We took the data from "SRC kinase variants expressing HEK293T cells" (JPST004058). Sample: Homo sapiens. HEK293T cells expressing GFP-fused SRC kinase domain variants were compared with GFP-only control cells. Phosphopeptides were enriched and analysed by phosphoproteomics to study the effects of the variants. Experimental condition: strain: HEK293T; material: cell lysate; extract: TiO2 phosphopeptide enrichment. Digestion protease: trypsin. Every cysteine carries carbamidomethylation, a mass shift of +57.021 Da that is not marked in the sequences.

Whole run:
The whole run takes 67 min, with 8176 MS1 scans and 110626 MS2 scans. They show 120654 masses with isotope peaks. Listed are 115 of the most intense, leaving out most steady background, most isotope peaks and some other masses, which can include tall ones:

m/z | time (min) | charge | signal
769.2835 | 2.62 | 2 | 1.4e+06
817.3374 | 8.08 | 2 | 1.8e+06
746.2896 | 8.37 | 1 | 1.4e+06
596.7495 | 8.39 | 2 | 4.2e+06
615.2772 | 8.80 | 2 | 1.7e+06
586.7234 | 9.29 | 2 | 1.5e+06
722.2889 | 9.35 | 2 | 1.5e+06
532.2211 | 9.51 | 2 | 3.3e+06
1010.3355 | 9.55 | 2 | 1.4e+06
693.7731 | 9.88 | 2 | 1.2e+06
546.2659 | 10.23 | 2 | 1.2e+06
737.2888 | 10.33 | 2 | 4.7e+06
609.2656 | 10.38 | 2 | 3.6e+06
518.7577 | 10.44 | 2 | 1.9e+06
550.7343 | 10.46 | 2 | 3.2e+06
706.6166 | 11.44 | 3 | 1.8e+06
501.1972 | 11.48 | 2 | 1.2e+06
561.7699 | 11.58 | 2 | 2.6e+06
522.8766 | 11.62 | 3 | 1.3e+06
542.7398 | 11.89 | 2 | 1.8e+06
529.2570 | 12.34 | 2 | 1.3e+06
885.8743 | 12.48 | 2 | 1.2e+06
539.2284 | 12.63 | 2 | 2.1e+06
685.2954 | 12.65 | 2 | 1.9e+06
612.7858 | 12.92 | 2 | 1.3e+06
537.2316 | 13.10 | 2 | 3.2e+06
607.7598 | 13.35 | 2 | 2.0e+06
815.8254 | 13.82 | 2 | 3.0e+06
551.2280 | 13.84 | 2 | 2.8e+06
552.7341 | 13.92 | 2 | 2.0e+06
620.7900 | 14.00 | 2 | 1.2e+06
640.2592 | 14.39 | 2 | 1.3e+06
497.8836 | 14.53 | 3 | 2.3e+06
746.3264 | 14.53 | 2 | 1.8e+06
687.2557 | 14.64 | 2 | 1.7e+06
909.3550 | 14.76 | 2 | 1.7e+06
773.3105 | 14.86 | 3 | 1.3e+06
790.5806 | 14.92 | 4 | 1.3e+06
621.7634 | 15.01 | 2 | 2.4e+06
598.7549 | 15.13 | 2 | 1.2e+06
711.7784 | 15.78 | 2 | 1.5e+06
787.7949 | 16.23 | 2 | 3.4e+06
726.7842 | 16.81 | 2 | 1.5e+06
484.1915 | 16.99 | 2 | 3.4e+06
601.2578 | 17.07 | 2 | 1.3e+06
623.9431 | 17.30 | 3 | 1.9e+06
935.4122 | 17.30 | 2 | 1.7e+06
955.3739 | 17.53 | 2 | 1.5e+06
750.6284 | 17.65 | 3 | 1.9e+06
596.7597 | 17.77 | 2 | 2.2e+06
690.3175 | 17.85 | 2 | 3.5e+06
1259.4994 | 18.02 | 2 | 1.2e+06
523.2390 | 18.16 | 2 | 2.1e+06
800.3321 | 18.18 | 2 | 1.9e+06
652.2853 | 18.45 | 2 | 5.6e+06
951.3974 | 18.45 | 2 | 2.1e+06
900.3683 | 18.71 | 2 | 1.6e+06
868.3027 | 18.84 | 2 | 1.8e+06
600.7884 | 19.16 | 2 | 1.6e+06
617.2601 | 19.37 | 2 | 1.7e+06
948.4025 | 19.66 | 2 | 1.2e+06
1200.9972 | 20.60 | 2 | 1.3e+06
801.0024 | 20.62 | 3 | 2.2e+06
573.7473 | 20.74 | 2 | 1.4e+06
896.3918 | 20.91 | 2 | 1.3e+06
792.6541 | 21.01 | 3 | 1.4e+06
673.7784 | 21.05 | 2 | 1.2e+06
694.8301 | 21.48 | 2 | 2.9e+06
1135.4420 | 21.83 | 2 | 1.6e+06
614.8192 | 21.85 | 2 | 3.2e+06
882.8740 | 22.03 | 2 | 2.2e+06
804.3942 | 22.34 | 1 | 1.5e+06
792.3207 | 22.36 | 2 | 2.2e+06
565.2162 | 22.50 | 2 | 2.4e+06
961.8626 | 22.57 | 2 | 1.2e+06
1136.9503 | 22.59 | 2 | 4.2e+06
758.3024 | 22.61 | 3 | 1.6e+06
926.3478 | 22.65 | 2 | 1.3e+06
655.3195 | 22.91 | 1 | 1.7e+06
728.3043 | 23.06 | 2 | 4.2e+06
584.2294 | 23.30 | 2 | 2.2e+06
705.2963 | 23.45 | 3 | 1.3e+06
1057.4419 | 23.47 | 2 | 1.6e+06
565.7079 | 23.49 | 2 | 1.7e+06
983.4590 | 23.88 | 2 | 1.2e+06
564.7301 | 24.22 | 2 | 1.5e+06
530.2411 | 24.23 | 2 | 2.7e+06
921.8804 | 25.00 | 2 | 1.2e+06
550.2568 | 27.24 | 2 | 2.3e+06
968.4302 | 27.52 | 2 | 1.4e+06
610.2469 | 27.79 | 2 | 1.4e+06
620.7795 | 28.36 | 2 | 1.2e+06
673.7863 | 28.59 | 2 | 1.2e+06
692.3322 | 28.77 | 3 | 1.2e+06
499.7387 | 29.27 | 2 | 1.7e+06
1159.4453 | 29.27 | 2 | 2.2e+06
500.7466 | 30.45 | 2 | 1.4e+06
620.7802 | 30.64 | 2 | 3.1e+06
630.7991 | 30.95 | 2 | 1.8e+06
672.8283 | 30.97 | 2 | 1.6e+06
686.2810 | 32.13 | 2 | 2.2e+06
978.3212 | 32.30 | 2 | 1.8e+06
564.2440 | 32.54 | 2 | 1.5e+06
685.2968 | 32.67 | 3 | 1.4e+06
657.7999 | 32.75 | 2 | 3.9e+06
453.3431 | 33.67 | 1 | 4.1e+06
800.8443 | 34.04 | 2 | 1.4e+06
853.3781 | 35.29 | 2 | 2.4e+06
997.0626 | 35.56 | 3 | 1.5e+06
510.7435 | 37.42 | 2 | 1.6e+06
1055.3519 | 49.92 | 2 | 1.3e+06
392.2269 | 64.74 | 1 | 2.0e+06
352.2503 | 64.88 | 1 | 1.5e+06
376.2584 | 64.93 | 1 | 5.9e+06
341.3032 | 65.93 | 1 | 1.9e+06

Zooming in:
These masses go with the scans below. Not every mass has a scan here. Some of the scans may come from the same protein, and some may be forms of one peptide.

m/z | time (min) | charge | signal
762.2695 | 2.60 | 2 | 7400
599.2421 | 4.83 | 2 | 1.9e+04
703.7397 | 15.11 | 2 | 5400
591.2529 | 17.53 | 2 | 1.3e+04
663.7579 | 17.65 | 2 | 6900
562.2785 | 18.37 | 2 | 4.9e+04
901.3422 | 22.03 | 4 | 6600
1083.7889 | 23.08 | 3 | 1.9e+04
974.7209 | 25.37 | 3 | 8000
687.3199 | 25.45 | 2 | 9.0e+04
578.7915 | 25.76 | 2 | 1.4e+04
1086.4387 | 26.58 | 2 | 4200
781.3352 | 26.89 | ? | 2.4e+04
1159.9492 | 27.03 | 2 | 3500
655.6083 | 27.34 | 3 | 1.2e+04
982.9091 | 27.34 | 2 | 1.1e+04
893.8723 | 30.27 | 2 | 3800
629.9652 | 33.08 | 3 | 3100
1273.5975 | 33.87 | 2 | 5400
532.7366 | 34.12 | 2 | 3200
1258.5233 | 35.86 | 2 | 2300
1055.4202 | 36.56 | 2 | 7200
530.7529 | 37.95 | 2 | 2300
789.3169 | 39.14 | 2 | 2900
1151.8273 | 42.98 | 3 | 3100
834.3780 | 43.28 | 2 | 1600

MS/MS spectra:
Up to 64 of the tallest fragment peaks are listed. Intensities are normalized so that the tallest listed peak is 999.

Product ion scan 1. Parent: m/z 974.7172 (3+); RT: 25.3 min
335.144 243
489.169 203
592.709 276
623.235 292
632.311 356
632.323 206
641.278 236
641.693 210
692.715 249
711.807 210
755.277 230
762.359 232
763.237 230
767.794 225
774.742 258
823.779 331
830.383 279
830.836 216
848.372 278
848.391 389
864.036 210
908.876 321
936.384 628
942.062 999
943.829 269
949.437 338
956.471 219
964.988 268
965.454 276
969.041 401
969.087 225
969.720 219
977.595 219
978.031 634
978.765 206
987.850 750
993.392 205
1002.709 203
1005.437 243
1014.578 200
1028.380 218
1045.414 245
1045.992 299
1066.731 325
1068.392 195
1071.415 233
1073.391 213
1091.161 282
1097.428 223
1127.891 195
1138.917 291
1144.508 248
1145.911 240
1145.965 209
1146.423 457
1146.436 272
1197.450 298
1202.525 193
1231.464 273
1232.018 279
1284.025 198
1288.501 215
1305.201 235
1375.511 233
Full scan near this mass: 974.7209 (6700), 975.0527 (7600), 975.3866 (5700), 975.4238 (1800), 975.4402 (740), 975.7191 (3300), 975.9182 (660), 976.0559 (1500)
Marked peaks: none
Interpretation: no confident match

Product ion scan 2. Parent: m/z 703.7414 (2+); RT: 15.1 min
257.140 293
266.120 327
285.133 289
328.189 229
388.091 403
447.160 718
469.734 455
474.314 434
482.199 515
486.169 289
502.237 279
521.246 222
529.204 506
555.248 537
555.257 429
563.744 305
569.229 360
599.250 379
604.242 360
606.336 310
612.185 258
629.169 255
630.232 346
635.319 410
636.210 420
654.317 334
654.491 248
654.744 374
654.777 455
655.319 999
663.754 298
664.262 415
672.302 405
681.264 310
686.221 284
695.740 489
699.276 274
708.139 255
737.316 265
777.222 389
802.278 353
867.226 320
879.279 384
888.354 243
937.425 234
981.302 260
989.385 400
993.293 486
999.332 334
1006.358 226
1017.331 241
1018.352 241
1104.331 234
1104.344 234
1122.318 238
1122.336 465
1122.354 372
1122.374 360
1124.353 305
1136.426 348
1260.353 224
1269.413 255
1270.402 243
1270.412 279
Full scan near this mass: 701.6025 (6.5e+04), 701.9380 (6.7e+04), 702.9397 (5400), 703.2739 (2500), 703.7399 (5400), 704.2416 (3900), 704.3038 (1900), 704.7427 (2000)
Marked peaks: 447.16 (y3 +GY[+79.9663]K) | 777.22 (y5 +SY[+79.9663]) | 993.29 (y7 +DT) | 1122.34 (y8 +E) | 1269.41 (y9 +F) | 285.13 (b2 +HF) | 529.20 (b4 +ED) | 1017.33 (b8) | 1260.35 (b9 +Y[+79.9663]) | 1104.33 (y8-H2O) | 699.28 (b6-H2O) | 999.33 (b8-H2O) | 257.14 (a2) | 654.74 (parent-H3PO4(2+)) | 388.09 (SY[+79.9663]G internal) | 1270.41 (y9 isotope)
Interpretation: HFEDTSY[+79.9663]GY[+79.9663]K
Assignment confidence: secure, 99%
From: Sestrin-1 (SESN1, Q9Y6P5)

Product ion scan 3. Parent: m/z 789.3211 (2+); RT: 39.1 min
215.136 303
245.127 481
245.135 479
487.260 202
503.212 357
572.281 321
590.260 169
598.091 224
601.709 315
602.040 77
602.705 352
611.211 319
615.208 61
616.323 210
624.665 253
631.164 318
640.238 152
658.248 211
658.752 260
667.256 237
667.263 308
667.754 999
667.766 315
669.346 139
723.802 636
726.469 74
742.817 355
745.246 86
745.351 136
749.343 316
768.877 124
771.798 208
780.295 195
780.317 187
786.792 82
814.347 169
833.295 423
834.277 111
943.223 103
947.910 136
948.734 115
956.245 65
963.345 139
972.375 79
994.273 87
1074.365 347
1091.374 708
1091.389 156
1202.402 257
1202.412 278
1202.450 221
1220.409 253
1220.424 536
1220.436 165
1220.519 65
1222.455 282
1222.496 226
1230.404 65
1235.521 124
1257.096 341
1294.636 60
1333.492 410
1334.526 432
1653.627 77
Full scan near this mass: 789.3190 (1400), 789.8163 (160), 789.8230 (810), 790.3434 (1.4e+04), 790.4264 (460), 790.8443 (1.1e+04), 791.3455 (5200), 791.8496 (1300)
Marked peaks: 590.26 (y4) | 833.30 (y5 +Y[+79.9663]) | 1091.37 (y7 +EE) | 1220.41 (y8 +E) | 1333.49 (y9 +L) | 667.26 (y9(2+)) | 723.80 (y10(2+) +L) | 245.14 (b2 +ML) | 487.26 (b4 +LE) | 745.35 (b6 +EE) | 1074.37 (y7-NH3) | 1202.40 (y8-H2O) | 601.71 (y8-H2O(2+)) | 658.25 (y9-H2O(2+)) | 658.75 (y9-NH3(2+)) | 780.32 (parent-H2O(2+)) | 631.16 (EEEY[+79.9663] internal)
Interpretation: MLLEEEY[+79.9663]Y[+79.9663]LSK
Assignment confidence: probable, 85%
Close rivals: MLLEEEY[+79.9663]YLS[+79.9663]K (outside chance, 10%)
The peaks do not settle the modification site.
From: Deubiquitinase MYSM1 (MYSM1, Q5VVJ2)

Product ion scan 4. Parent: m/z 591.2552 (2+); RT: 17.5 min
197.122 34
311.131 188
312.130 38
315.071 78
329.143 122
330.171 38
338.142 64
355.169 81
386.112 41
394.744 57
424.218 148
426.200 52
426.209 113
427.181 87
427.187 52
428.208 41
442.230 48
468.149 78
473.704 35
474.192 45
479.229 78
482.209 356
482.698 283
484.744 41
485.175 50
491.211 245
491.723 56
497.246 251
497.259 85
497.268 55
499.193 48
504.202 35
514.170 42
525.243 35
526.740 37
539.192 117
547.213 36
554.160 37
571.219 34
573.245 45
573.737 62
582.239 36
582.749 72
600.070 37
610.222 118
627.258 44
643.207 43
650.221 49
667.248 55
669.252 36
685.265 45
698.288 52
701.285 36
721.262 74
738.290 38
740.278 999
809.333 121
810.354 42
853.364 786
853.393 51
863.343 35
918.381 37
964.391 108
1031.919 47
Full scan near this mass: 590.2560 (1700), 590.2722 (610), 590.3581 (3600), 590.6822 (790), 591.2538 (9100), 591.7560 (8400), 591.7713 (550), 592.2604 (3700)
Marked peaks: 355.17 (y3 +QAH) | 426.21 (y4 +A) | 497.25 (y5 +A) | 740.28 (y6 +Y[+79.9663]) | 853.36 (y7 +L) | 427.18 (y7(2+)) | 491.21 (y8(2+) +Q) | 526.74 (y9(2+) +A) | 329.14 (b3 +EAQ) | 442.23 (b4 +L) | 685.27 (b5 +Y[+79.9663]) | 338.14 (y3-NH3) | 964.39 (y8-NH3) | 482.70 (y8-NH3(2+)) | 311.13 (b3-H2O) | 424.22 (b4-H2O) | 667.25 (b5-H2O) | 738.29 (b6-H2O) | 809.33 (b7-H2O) | 582.24 (parent-H2O(2+)) | 582.75 (parent-NH3(2+)) | 315.07 (Y[+79.9663]A internal) | 386.11 (Y[+79.9663]AA internal) | 485.18 (QLY[+79.9663] internal) | 499.19 (LY[+79.9663]AA internal) | 514.17 (Y[+79.9663]AAQ internal)
Interpretation: EAQLY[+79.9663]AAQAH
Assignment confidence: secure, 99%
From: Nuclear autoantigenic sperm protein (NASP, P49321)

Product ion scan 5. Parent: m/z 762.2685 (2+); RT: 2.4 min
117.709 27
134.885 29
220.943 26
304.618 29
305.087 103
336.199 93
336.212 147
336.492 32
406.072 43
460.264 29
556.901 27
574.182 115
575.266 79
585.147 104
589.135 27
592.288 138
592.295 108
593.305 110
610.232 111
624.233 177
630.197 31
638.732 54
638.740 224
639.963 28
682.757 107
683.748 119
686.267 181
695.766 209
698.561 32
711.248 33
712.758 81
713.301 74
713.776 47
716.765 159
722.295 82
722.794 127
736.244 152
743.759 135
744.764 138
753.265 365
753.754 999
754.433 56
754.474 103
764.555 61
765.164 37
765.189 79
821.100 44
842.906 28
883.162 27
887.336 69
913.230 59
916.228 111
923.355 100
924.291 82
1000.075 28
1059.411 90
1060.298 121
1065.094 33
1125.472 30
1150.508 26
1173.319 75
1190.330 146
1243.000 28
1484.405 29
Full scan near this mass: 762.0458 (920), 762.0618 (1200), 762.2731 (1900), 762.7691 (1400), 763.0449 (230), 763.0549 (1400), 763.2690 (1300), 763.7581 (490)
Marked peaks: 592.30 (y5) | 1059.41 (y8 +HSY[+79.9663]) | 610.23 (y9(2+) +C) | 638.74 (y10(2+) +G) | 305.09 (b3 +CSG) | 1060.30 (b8) | 575.27 (y5-NH3) | 753.27 (parent-H2O(2+)) | 753.75 (parent-NH3(2+))
Interpretation: CSGCHSY[+79.9663]QESTK
Assignment confidence: favoured, 75%
Close rivals: CSGCHS[+79.9663]YQESTK (outside chance, 10%)
The peaks do not settle the modification site.
From: Ubiquitin carboxyl-terminal hydrolase 22 (USP22, Q9UPT9)

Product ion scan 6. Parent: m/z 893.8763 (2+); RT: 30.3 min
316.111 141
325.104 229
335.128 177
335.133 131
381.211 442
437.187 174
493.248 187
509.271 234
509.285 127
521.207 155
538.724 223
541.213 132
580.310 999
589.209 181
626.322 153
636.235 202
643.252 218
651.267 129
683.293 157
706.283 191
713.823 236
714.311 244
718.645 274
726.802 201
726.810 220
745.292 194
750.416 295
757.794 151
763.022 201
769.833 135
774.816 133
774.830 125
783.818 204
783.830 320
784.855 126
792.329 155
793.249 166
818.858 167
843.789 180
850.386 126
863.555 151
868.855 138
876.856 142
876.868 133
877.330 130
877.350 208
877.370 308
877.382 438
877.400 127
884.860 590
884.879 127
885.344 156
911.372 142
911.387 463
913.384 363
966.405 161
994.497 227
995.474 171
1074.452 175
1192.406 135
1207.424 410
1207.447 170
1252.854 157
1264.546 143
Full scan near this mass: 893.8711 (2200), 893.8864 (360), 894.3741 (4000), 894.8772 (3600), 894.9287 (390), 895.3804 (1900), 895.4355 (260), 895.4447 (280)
Marked peaks: 381.21 (y3 +FSK) | 509.27 (y4 +Q) | 580.31 (y5 +A) | 750.42 (y7 +AV) | 994.50 (y9 +DE) | 683.29 (y11(2+) +QY[+79.9663]) | 726.80 (y12(2+) +S) | 783.83 (y13(2+) +N) | 335.13 (b3 +GYN) | 793.25 (b6 +SQY[+79.9663]) | 1207.42 (b10) | 774.82 (y13-H2O(2+)) | 884.86 (parent-H2O(2+)) | 885.34 (parent-NH3(2+)) | 316.11 (DEA internal)
Interpretation: GYNSQY[+79.9663]DEAVAQFSK
Assignment confidence: probable, 90%
Close rivals: GYNS[+79.9663]QYDEAVAQFSK (outside chance, 10%)
The peaks do not settle the modification site.
From: Nuclear autoantigenic sperm protein (NASP, P49321)

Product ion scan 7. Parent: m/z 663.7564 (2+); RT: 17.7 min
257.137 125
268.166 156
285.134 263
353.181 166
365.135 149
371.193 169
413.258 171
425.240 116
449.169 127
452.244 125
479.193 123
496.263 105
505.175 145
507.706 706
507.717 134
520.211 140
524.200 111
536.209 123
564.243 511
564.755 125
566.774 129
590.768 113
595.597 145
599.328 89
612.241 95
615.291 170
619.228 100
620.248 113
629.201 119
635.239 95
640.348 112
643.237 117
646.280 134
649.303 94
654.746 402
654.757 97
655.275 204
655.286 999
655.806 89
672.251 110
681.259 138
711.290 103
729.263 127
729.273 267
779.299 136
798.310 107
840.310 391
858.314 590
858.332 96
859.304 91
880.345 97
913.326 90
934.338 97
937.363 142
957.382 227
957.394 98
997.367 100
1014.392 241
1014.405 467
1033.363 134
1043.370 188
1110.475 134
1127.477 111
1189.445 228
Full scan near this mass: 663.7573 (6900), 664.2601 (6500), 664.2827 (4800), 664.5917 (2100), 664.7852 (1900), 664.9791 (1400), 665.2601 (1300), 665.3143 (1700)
Against scan 2, this peptide measures about 79.97 Da lighter. Shared peaks include scan 2's b2. Shifted by that mass: that scan's b8 to 937.36, y7 to 913.33, y9 to 1189.45.
Marked peaks: 798.31 (y6) | 913.33 (y7 +D) | 1189.45 (y9 +FE) | 285.13 (b2 +HF) | 880.35 (b7) | 937.36 (b8 +G) | 612.24 (b5-H2O) | 257.14 (a2) | 654.75 (parent-H2O(2+))
Interpretation: HFEDTSYGY[+79.9663]K
Assignment confidence: probable, 90%
From: Sestrin-1 (SESN1, Q9Y6P5)

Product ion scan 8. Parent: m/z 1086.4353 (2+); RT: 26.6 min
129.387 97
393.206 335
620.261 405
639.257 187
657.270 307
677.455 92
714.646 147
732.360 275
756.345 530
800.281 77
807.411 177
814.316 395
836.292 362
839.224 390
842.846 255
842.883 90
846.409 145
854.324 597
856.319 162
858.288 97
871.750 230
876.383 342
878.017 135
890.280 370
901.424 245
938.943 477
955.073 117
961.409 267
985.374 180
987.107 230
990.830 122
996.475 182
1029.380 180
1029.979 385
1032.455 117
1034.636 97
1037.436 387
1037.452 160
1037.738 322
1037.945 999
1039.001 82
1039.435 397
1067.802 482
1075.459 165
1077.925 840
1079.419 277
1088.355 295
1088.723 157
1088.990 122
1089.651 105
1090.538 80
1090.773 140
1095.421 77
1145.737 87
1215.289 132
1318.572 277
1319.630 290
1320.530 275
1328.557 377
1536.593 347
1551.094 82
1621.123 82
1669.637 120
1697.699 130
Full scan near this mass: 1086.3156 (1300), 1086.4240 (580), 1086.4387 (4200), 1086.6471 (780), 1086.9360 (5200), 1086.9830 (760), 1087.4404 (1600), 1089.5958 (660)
Marked peaks: 732.36 (y6) | 846.41 (y7 +N) | 961.41 (y8 +D) | 1075.46 (y9 +N) | 1318.57 (y11 +EN) | 854.32 (b7) | 657.27 (b6-H3PO4) | 756.35 (b7-H3PO4) | 836.29 (b7-H2O) | 1079.42 (b9-H2O) | 1536.59 (b13-NH3) | 1037.45 (parent-H3PO4(2+)) | 1077.93 (parent-NH3(2+))
Interpretation: T[+79.9663]EDESLVENNDNIDEEAR
Assignment confidence: favoured, 70%
Close rivals: TEDES[+79.9663]LVENNDNIDEEAR (outside chance, 15%)
The peaks do not settle the modification site.
From: Nuclear autoantigenic sperm protein (NASP, P49321)

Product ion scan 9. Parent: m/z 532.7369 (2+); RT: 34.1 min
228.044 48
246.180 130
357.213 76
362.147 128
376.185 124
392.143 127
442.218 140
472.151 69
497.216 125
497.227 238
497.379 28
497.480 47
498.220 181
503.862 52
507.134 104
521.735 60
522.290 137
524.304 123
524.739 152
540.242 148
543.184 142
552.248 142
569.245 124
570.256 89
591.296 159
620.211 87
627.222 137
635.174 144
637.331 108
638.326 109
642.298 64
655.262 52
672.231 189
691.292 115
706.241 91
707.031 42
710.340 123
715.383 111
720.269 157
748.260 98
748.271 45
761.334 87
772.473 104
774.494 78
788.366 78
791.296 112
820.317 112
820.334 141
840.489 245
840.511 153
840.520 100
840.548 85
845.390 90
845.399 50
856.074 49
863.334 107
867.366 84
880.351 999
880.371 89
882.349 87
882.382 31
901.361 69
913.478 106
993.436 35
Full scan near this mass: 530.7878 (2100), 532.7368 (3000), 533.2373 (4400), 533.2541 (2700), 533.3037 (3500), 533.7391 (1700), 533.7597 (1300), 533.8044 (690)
Marked peaks: 246.18 (y2 +VK) | 522.29 (y4 +FE) | 637.33 (y5 +D) | 880.35 (y6 +Y[+79.9663]) | 993.44 (y7 +L) | 497.22 (y7(2+)) | 543.18 (b4) | 357.21 (y3-H2O) | 863.33 (y6-NH3) | 672.23 (b5-H2O) | 376.19 (FEV internal) | 392.14 (DFE internal) | 635.17 (Y[+79.9663]DFE internal)
Interpretation: ALY[+79.9663]DFEVK
Assignment confidence: secure, 99%
From: E3 ubiquitin-protein ligase SH3RF1 (SH3RF1, Q7Z6J0)

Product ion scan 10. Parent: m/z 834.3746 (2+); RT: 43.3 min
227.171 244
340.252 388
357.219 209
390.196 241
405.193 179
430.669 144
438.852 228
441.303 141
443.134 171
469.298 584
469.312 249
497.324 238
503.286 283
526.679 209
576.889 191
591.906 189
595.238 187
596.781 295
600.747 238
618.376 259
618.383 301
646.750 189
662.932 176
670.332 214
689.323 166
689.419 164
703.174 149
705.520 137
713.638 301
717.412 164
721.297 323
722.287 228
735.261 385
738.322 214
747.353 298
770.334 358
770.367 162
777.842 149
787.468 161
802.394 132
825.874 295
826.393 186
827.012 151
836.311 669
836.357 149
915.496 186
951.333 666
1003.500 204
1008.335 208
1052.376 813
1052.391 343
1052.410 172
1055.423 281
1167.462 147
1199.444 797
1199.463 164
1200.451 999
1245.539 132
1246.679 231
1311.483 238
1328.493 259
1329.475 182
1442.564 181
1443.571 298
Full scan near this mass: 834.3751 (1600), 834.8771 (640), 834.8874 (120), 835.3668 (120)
Marked peaks: 405.19 (y3 +EEK) | 735.26 (y5 +SY[+79.9663]) | 836.31 (y6 +T) | 951.33 (y7 +D) | 1052.38 (y8 +T) | 1199.44 (y9 +F) | 1328.49 (y10 +E) | 721.30 (y11(2+) +L) | 777.84 (y12(2+) +L) | 469.30 (b4) | 717.41 (b6 +FT) | 1311.48 (y10-NH3) | 915.50 (b8-H2O) | 1245.54 (b10-H2O) | 689.42 (a6) | 825.87 (parent-NH3(2+)) | 503.29 (LLEF internal) | 1200.45 (y9 isotope)
Interpretation: LLLEFTDTSY[+79.9663]EEK
Assignment confidence: secure, 99%
From: Glutathione S-transferase Mu 3 (GSTM3, P21266)

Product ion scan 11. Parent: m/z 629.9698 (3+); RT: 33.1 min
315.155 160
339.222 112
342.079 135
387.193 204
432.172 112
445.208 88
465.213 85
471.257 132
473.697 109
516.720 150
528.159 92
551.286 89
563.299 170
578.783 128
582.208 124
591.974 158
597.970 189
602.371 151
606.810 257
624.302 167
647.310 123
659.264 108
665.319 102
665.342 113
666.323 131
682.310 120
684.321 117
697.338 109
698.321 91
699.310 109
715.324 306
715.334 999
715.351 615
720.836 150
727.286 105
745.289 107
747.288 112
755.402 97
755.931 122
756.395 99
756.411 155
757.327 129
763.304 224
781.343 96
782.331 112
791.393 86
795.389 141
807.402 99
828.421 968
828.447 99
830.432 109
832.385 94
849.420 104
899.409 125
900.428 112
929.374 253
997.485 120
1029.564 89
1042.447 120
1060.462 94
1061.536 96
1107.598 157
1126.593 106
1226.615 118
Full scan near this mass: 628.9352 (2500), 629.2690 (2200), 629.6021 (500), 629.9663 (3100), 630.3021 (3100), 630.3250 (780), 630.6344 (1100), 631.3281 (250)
Marked peaks: 715.33 (y6) | 828.42 (y7 +L) | 471.26 (y8(2+) +I) | 563.30 (y10(2+) +PS) | 606.81 (y11(2+) +S) | 755.40 (y14(2+) +PSI) | 763.30 (b7) | 1060.46 (b10 +PSI) | 697.34 (y6-H2O) | 698.32 (y6-NH3) | 465.21 (b5-H3PO4) | 665.32 (b7-H3PO4) | 745.29 (b7-H2O) | 849.42 (b9-H3PO4) | 929.37 (b9-H2O) | 1042.45 (b10-H2O) | 432.17 (SNTE internal)
Interpretation: PNS[+79.9663]PSISPSILSNTEHK
Assignment confidence: favoured, 70%
Close rivals: PNSPS[+79.9663]ISPSILSNTEHK (outside chance, 15%)
The peaks do not settle the modification site.
From: Ataxin-2 (ATXN2, Q99700)

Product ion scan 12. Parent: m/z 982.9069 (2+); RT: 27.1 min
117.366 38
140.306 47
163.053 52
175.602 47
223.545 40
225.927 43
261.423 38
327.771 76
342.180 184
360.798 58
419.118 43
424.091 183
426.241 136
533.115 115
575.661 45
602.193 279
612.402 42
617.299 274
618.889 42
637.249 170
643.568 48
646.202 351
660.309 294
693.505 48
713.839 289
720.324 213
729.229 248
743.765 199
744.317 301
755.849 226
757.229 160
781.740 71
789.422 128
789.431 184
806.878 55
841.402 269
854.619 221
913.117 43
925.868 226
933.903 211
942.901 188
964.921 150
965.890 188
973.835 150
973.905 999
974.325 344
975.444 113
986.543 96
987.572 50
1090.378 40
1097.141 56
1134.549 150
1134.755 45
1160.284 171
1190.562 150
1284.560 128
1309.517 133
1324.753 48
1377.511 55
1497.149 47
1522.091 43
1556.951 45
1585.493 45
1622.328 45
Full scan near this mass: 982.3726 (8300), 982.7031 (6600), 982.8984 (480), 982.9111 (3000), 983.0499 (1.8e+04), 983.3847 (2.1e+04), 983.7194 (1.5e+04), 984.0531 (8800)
Marked peaks: 426.24 (y4) | 789.42 (y7 +SLY) | 1190.56 (y11) | 660.31 (y12(2+) +E) | 533.12 (b3 +ECY[+79.9663]) | 646.20 (b4 +L) | 757.23 (b5-H2O) | 933.90 (parent-H3PO4(2+)) | 973.91 (parent-H2O(2+))
Interpretation: ECY[+79.9663]LEGDQTSLYHAAK
Assignment confidence: probable, 90%
From: Vacuolar protein sorting-associated protein 33A (VPS33A, Q96AX1)

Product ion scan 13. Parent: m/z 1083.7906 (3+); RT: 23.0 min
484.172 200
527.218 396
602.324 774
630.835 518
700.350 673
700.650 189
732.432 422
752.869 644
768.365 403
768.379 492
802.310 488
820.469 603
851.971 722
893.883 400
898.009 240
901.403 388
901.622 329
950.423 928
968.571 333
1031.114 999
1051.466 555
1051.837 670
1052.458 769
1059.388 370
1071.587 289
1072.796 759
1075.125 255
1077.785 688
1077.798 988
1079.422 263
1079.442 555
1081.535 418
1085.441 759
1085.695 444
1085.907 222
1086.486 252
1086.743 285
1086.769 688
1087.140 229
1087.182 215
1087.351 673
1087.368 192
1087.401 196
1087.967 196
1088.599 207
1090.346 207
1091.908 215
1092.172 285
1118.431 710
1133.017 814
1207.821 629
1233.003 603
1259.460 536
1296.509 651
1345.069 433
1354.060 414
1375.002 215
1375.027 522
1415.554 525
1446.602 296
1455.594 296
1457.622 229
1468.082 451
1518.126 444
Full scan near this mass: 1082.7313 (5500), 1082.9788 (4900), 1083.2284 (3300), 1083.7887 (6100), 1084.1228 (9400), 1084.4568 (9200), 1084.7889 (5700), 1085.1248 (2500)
Marked peaks: 732.43 (y7) | 602.32 (y12(2+)) | 630.84 (y13(2+) +G) | 752.87 (y15(2+) +DE) | 1118.43 (y21(2+)) | 1296.51 (y24(2+) +QDL) | 901.40 (b10) | 527.22 (b7-H2O) | 768.37 (b9-H2O) | 1077.79 (parent-H2O(3+))
Interpretation: GTGSGGQLQDLDCSS[+79.9663]SDDEGAAQNSTKPSATK
Assignment confidence: outside chance, 15%
Close rivals: GTGSGGQLQDLDCS[+79.9663]SSDDEGAAQNSTKPSATK (outside chance, 15%); GTGSGGQLQDLDCSSS[+79.9663]DDEGAAQNSTKPSATK (outside chance, 15%); GTGSGGQLQDLDCSSSDDEGAAQNS[+79.9663]TKPSATK (outside chance, 5%)
The peaks do not settle the modification site.
From: Signal recognition particle receptor subunit alpha (SRPRA, P08240), if the peptide is right

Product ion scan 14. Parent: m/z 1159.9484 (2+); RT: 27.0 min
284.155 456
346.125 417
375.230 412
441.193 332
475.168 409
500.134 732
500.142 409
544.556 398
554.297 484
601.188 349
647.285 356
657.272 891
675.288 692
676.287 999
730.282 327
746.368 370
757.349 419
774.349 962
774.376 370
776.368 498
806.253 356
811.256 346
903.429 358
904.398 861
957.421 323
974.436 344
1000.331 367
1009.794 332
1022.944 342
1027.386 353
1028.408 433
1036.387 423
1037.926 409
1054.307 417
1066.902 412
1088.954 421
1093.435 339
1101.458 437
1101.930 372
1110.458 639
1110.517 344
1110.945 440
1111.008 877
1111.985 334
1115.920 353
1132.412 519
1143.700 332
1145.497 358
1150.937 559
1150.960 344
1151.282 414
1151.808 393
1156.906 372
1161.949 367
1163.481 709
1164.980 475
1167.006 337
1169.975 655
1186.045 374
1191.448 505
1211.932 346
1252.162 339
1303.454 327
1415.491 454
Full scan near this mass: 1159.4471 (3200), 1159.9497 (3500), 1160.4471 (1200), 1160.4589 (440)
Marked peaks: 346.13 (b3 +TED) | 475.17 (b4 +E) | 675.29 (b6 +SL) | 774.35 (b7 +V) | 657.27 (b6-H2O) | 647.29 (a6) | 1110.95 (parent-H3PO4(2+)) | 1150.94 (parent-H2O(2+))
Interpretation: TEDESLVENNDNIDETEGS[+79.9663]E
Assignment confidence: uncertain, 40%
Close rivals: TEDESLVENNDNIDET[+79.9663]EGSE (outside chance, 20%)
The peaks do not settle the modification site.
From: a variant or close relative of Nuclear autoantigenic sperm protein (NASP, P49321), if the peptide is right

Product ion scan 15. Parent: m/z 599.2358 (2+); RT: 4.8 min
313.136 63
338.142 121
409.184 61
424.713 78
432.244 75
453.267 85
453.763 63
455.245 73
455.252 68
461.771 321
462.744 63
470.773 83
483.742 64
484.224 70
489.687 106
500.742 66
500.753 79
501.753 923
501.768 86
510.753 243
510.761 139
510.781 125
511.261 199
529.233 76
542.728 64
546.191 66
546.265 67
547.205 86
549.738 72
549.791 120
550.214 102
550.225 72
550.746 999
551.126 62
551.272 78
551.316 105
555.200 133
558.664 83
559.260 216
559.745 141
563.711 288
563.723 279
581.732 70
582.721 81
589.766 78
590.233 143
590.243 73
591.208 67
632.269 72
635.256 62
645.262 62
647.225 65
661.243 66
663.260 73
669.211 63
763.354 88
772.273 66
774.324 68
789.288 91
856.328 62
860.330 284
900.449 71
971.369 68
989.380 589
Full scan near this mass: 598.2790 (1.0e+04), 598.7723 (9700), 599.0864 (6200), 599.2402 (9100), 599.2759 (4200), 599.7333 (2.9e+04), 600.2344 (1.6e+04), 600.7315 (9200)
Marked peaks: 661.24 (y5) | 789.29 (y6 +Q) | 860.33 (y7 +A) | 989.38 (y8 +E) | 563.72 (y9(2+) +H) | 338.14 (b3 +AHE) | 409.18 (b4 +A) | 772.27 (y6-NH3) | 971.37 (y8-H2O) | 555.20 (y9-NH3(2+)) | 590.23 (parent-H2O(2+))
Interpretation: AHEAQDAGY[+79.9663]R
Assignment confidence: secure, 99%
From: Protein phosphatase 3 catalytic subunit alpha (PPP3CA, Q08209) (or a close relative)

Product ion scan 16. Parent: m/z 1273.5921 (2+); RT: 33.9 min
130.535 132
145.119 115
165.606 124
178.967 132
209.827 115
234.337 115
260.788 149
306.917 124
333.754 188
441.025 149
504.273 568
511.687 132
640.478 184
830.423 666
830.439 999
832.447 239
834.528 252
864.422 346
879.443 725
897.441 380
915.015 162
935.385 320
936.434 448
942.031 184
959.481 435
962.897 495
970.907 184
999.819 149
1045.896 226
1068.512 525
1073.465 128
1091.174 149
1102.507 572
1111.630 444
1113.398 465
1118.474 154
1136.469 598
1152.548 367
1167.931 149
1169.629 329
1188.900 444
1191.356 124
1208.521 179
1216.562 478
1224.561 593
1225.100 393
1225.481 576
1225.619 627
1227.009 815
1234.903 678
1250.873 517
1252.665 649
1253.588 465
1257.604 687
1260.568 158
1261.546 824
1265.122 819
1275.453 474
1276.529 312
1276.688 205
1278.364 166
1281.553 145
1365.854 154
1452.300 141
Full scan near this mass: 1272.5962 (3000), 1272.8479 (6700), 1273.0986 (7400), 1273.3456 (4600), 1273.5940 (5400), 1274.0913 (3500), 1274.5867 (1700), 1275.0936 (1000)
Marked peaks: 504.27 (y4) | 830.44 (y7 +PQT) | 959.48 (y8 +E) | 1169.63 (y10 +PI) | 1102.51 (y20(2+)) | 1068.51 (b12) | 1252.67 (y11-H3PO4) | 936.43 (b11-NH3)
Interpretation: DGAVNGPSVVGDQT[+79.9663]PIEPQTSIER
Assignment confidence: probable, 85%
From: Nuclear autoantigenic sperm protein (NASP, P49321)

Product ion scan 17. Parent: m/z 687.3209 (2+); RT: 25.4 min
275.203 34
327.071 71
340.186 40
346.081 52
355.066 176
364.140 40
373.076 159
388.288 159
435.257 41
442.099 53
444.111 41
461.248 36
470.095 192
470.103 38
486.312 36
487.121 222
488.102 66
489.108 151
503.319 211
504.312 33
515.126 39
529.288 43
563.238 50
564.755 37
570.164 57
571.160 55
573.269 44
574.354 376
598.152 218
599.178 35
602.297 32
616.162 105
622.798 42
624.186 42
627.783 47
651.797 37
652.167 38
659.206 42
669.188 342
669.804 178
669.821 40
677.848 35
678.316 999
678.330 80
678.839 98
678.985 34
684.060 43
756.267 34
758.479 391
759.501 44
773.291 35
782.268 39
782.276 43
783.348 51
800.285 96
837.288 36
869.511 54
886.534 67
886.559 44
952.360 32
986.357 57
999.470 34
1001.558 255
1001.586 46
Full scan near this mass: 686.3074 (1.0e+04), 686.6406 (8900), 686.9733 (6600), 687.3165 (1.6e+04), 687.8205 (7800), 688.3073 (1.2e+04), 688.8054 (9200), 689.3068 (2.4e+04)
Marked peaks: 275.20 (y2 +KK) | 388.29 (y3 +L) | 503.32 (y4 +D) | 574.35 (y5 +A) | 758.48 (y7 +AL) | 886.53 (y8 +Q) | 1001.56 (y9 +D) | 622.80 (y10(2+) +Y[+79.9663]) | 373.08 (b2 +EY[+79.9663]) | 488.10 (b3 +D) | 616.16 (b4 +Q) | 800.29 (b6 +AL) | 986.36 (b8 +AD) | 869.51 (y8-NH3) | 435.26 (y8-NH3(2+)) | 355.07 (b2-H2O) | 470.10 (b3-H2O) | 598.15 (b4-H2O) | 669.19 (b5-H2O) | 782.28 (b6-H2O) | 678.32 (parent-H2O(2+)) | 487.12 (Y[+79.9663]DQ internal)
Interpretation: EY[+79.9663]DQALADLKK
Assignment confidence: secure, 99%
From: Peptidyl-prolyl cis-trans isomerase D (PPID, Q08752)

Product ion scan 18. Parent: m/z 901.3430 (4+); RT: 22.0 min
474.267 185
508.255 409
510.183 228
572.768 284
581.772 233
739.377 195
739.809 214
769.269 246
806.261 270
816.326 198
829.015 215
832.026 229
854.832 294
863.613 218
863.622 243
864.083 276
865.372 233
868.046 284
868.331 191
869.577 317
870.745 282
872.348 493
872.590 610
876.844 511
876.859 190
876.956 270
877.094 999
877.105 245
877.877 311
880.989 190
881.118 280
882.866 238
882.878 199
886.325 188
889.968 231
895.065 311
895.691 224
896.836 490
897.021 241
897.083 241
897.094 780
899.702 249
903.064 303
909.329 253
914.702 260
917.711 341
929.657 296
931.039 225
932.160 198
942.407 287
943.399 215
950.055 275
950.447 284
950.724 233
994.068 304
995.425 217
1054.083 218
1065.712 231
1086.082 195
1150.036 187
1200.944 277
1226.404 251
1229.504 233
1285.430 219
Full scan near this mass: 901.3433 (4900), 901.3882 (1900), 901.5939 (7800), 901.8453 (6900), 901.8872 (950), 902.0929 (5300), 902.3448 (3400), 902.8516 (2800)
Marked peaks: 508.26 (y9(2+)) | 581.77 (y10(2+) +M[+15.9949]) | 865.37 (y14(2+)) | 931.04 (y23(3+)) | 950.06 (y24(3+) +G) | 572.77 (y10-H2O(2+)) | 876.84 (parent-H3PO4(4+)) | 896.84 (parent-H2O(4+)) | 897.08 (parent-NH3(4+)) | 877.09 (parent-H3PO4(4+) isotope) | 897.09 (parent-H2O(4+) isotope)
Interpretation: EGEET[+79.9663]EGSEEDDKENDKT[+79.9663]EEM[+15.9949]PNDSVLENK
Assignment confidence: outside chance, 20%
Close rivals: EGEETEGS[+79.9663]EEDDKENDKT[+79.9663]EEM[+15.9949]PNDSVLENK (outside chance, 15%); EGEET[+79.9663]EGS[+79.9663]EEDDKENDKTEEM[+15.9949]PNDSVLENK (outside chance, 10%); EGEET[+79.9663]EGSEEDDKENDKTEEM[+15.9949]PNDS[+79.9663]VLENK (outside chance, 5%)
The peaks do not settle the modification site.
From: Nuclear autoantigenic sperm protein (NASP, P49321), if the peptide is right

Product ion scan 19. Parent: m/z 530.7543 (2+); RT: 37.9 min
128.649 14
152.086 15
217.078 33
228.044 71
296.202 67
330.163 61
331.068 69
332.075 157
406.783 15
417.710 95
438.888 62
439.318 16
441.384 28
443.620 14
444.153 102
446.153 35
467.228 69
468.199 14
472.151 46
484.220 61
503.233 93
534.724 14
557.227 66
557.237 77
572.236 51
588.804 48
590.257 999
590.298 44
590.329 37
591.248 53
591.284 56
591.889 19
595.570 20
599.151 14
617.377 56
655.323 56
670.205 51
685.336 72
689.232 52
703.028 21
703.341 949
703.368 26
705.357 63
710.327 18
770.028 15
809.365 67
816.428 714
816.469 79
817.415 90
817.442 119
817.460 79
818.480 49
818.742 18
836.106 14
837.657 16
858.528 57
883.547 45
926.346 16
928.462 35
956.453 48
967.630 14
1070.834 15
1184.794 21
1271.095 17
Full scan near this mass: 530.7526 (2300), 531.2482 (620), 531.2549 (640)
Marked peaks: 503.23 (y3 +Y[+79.9663]IK) | 590.26 (y4 +S) | 703.34 (y5 +L) | 816.43 (y6 +L) | 685.34 (y5-H2O) | 217.08 (a2) | 330.16 (a3) | 331.07 (SY[+79.9663] internal) | 444.15 (LSY[+79.9663] internal) | 557.24 (LLSY[+79.9663] internal)
Interpretation: DELLSY[+79.9663]IK
Assignment confidence: favoured, 80%
From: CCA tRNA nucleotidyltransferase 1, mitochondrial (TRNT1, Q96Q11), if the peptide is right

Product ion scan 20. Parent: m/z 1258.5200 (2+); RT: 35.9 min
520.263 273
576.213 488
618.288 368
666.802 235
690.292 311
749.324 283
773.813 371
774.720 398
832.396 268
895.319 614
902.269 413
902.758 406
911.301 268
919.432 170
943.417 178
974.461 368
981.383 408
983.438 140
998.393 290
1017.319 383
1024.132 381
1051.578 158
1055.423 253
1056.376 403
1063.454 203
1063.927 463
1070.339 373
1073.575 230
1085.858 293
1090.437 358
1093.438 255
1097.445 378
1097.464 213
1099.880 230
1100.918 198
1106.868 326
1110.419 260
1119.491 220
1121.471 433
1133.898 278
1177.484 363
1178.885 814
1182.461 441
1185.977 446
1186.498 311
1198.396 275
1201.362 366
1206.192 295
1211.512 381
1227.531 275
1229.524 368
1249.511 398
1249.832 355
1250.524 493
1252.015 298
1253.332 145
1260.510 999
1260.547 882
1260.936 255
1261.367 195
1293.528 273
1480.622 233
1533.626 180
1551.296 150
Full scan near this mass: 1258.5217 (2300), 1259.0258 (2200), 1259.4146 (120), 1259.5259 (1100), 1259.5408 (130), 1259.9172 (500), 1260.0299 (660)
Marked peaks: 576.21 (y4) | 1177.48 (y11) | 1533.63 (y14 +NQN) | 1119.49 (y21(2+)) | 520.26 (b4) | 749.32 (b7 +GGD) | 983.44 (b9 +FS) | 1097.46 (b10 +N) | 1480.62 (b14-NH3) | 1249.51 (parent-H2O(2+))
Interpretation: FMIQGGDFSNQNGTGGESIY[+79.9663]GEK
Assignment confidence: probable, 90%
From: Peptidyl-prolyl cis-trans isomerase D (PPID, Q08752)

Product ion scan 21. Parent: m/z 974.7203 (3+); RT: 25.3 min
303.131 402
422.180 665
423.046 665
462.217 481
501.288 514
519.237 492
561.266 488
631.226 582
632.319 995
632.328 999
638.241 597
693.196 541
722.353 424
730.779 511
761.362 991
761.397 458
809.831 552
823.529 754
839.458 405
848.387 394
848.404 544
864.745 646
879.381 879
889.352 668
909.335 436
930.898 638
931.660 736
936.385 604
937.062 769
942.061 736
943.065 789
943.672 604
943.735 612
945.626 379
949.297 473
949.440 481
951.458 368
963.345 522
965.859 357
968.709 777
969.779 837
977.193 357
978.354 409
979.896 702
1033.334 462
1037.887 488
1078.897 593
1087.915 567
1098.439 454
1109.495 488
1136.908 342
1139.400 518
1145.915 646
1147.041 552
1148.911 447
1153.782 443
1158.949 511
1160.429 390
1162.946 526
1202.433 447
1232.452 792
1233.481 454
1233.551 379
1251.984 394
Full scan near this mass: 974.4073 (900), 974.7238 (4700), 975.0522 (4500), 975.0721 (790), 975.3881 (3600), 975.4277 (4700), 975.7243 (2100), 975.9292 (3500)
Marked peaks: none
Interpretation: unassigned

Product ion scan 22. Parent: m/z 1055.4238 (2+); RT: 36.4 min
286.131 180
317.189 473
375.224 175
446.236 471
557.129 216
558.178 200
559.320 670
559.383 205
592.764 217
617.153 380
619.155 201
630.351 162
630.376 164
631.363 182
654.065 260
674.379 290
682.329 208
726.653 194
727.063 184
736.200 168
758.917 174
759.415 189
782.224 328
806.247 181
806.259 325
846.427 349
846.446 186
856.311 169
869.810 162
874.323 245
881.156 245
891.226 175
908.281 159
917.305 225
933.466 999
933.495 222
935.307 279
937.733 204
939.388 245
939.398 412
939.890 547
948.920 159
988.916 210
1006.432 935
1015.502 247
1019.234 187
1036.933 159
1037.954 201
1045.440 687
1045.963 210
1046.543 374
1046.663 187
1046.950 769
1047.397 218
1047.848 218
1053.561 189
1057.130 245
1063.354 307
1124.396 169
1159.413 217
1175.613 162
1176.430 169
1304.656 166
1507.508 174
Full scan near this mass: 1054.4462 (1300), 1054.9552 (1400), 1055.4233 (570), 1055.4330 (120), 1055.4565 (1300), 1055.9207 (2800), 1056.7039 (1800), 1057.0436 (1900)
Marked peaks: 375.22 (y3 +DLK) | 674.38 (y6 +ADI) | 1015.50 (y9 +PED) | 736.20 (b7) | 1507.51 (b14) | 948.92 (y18-H3PO4(2+)) | 988.92 (y18-H2O(2+)) | 1006.43 (parent-H3PO4(2+))
Interpretation: DGSGDS[+79.9663]HPDFPEDADIDLK
Assignment confidence: favoured, 65%
Close rivals: DGS[+79.9663]GDSHPDFPEDADIDLK (outside chance, 20%)
The peaks do not settle the modification site.
From: Peptidyl-prolyl cis-trans isomerase D (PPID, Q08752)

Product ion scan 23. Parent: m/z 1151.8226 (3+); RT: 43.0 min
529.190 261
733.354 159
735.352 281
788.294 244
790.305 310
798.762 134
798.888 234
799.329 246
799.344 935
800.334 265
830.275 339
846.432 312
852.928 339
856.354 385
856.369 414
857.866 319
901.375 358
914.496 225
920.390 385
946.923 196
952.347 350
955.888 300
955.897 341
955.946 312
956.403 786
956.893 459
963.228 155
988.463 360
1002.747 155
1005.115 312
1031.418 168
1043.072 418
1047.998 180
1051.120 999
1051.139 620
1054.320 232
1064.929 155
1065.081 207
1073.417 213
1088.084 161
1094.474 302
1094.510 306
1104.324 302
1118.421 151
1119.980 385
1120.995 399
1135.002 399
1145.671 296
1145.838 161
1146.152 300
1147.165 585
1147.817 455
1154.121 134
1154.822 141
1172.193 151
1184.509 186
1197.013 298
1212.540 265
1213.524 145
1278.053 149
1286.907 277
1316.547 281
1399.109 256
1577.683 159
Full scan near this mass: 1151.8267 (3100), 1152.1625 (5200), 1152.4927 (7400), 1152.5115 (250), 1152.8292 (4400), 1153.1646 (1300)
Marked peaks: 733.35 (y6) | 846.43 (y7 +L) | 920.39 (y15(2+)) | 955.90 (y16(2+) +A) | 1119.98 (y19(2+) +TQV) | 1212.54 (y21(2+) +GQ) | 1399.11 (y24(2+) +MLE) | 1051.12 (y27(3+) +PEQ) | 529.19 (b4) | 788.29 (b6 +QM) | 901.38 (b7 +L) | 1316.55 (b11) | 1145.84 (parent-H2O(3+)) | 1146.15 (parent-NH3(3+))
Interpretation: [+42.0106]-MEPEQMLEGQTQVAENPHSEY[+79.9663]GLTDNVER
Assignment confidence: favoured, 80%
Close rivals: [+42.0106]-MEPEQMLEGQTQVAENPHS[+79.9663]EYGLTDNVER (outside chance, 10%)
The peaks do not settle the modification site.
From: Protein dpy-30 homolog (DPY30, Q9C005)

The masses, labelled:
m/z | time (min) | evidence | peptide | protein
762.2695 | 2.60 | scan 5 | CSGCHSY[+79.9663]QESTK (site uncertain) | USP22
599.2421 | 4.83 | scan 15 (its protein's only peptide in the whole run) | AHEAQDAGY[+79.9663]R | PPP3CA (or a close relative) (rests on one peptide)
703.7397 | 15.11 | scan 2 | HFEDTSY[+79.9663]GY[+79.9663]K | SESN1
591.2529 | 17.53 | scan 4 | EAQLY[+79.9663]AAQAH | NASP
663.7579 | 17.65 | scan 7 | HFEDTSYGY[+79.9663]K | SESN1
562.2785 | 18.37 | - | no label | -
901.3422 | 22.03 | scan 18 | EGEET[+79.9663]EGSEEDDKENDKT[+79.9663]EEM[+15.9949]PNDSVLENK (only a guess) | NASP, if the peptide is right
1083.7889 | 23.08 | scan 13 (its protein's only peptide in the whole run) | GTGSGGQLQDLDCSS[+79.9663]SDDEGAAQNSTKPSATK (only a guess) | SRPRA, if the peptide is right (rests on one peptide)
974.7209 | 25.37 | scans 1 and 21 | no label | -
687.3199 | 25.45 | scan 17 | EY[+79.9663]DQALADLKK | PPID
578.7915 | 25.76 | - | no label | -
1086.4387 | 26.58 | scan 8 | T[+79.9663]EDESLVENNDNIDEEAR (site uncertain) | NASP
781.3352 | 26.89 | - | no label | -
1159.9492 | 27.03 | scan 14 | TEDESLVENNDNIDETEGS[+79.9663]E (only a guess) | a variant or close relative of NASP, if the peptide is right
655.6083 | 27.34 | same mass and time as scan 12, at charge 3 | ECY[+79.9663]LEGDQTSLYHAAK | VPS33A
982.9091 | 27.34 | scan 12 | ECY[+79.9663]LEGDQTSLYHAAK | VPS33A
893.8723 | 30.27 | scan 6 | GYNSQY[+79.9663]DEAVAQFSK (site uncertain) | NASP
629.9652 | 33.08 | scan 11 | PNS[+79.9663]PSISPSILSNTEHK (site uncertain) | ATXN2
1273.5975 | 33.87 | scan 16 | DGAVNGPSVVGDQT[+79.9663]PIEPQTSIER | NASP
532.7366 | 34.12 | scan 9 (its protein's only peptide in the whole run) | ALY[+79.9663]DFEVK | SH3RF1 (rests on one peptide)
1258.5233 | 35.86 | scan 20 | FMIQGGDFSNQNGTGGESIY[+79.9663]GEK | PPID
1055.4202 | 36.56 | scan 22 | DGSGDS[+79.9663]HPDFPEDADIDLK (site uncertain) | PPID
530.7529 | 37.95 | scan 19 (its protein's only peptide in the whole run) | DELLSY[+79.9663]IK (uncertain) | TRNT1, if the peptide is right (rests on one peptide)
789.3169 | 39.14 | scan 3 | MLLEEEY[+79.9663]Y[+79.9663]LSK (site uncertain) | MYSM1
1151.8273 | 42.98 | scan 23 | [+42.0106]-MEPEQMLEGQTQVAENPHSEY[+79.9663]GLTDNVER (site uncertain) | DPY30
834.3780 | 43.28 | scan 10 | LLLEFTDTSY[+79.9663]EEK | GSTM3

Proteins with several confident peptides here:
- Scans 4, 6, 8 and 16: 4 peptides of Nuclear autoantigenic sperm protein (NASP, P49321). These scans cover residues 123-140, 377-400, 536-545 and 595-609 of its 788 residues. Scans 14 and 18 may belong here too.
- Scans 17, 20 and 22: 3 peptides of Peptidyl-prolyl cis-trans isomerase D (PPID, Q08752). These scans cover residues 80-102, 196-214 and 322-332 of its 370 residues.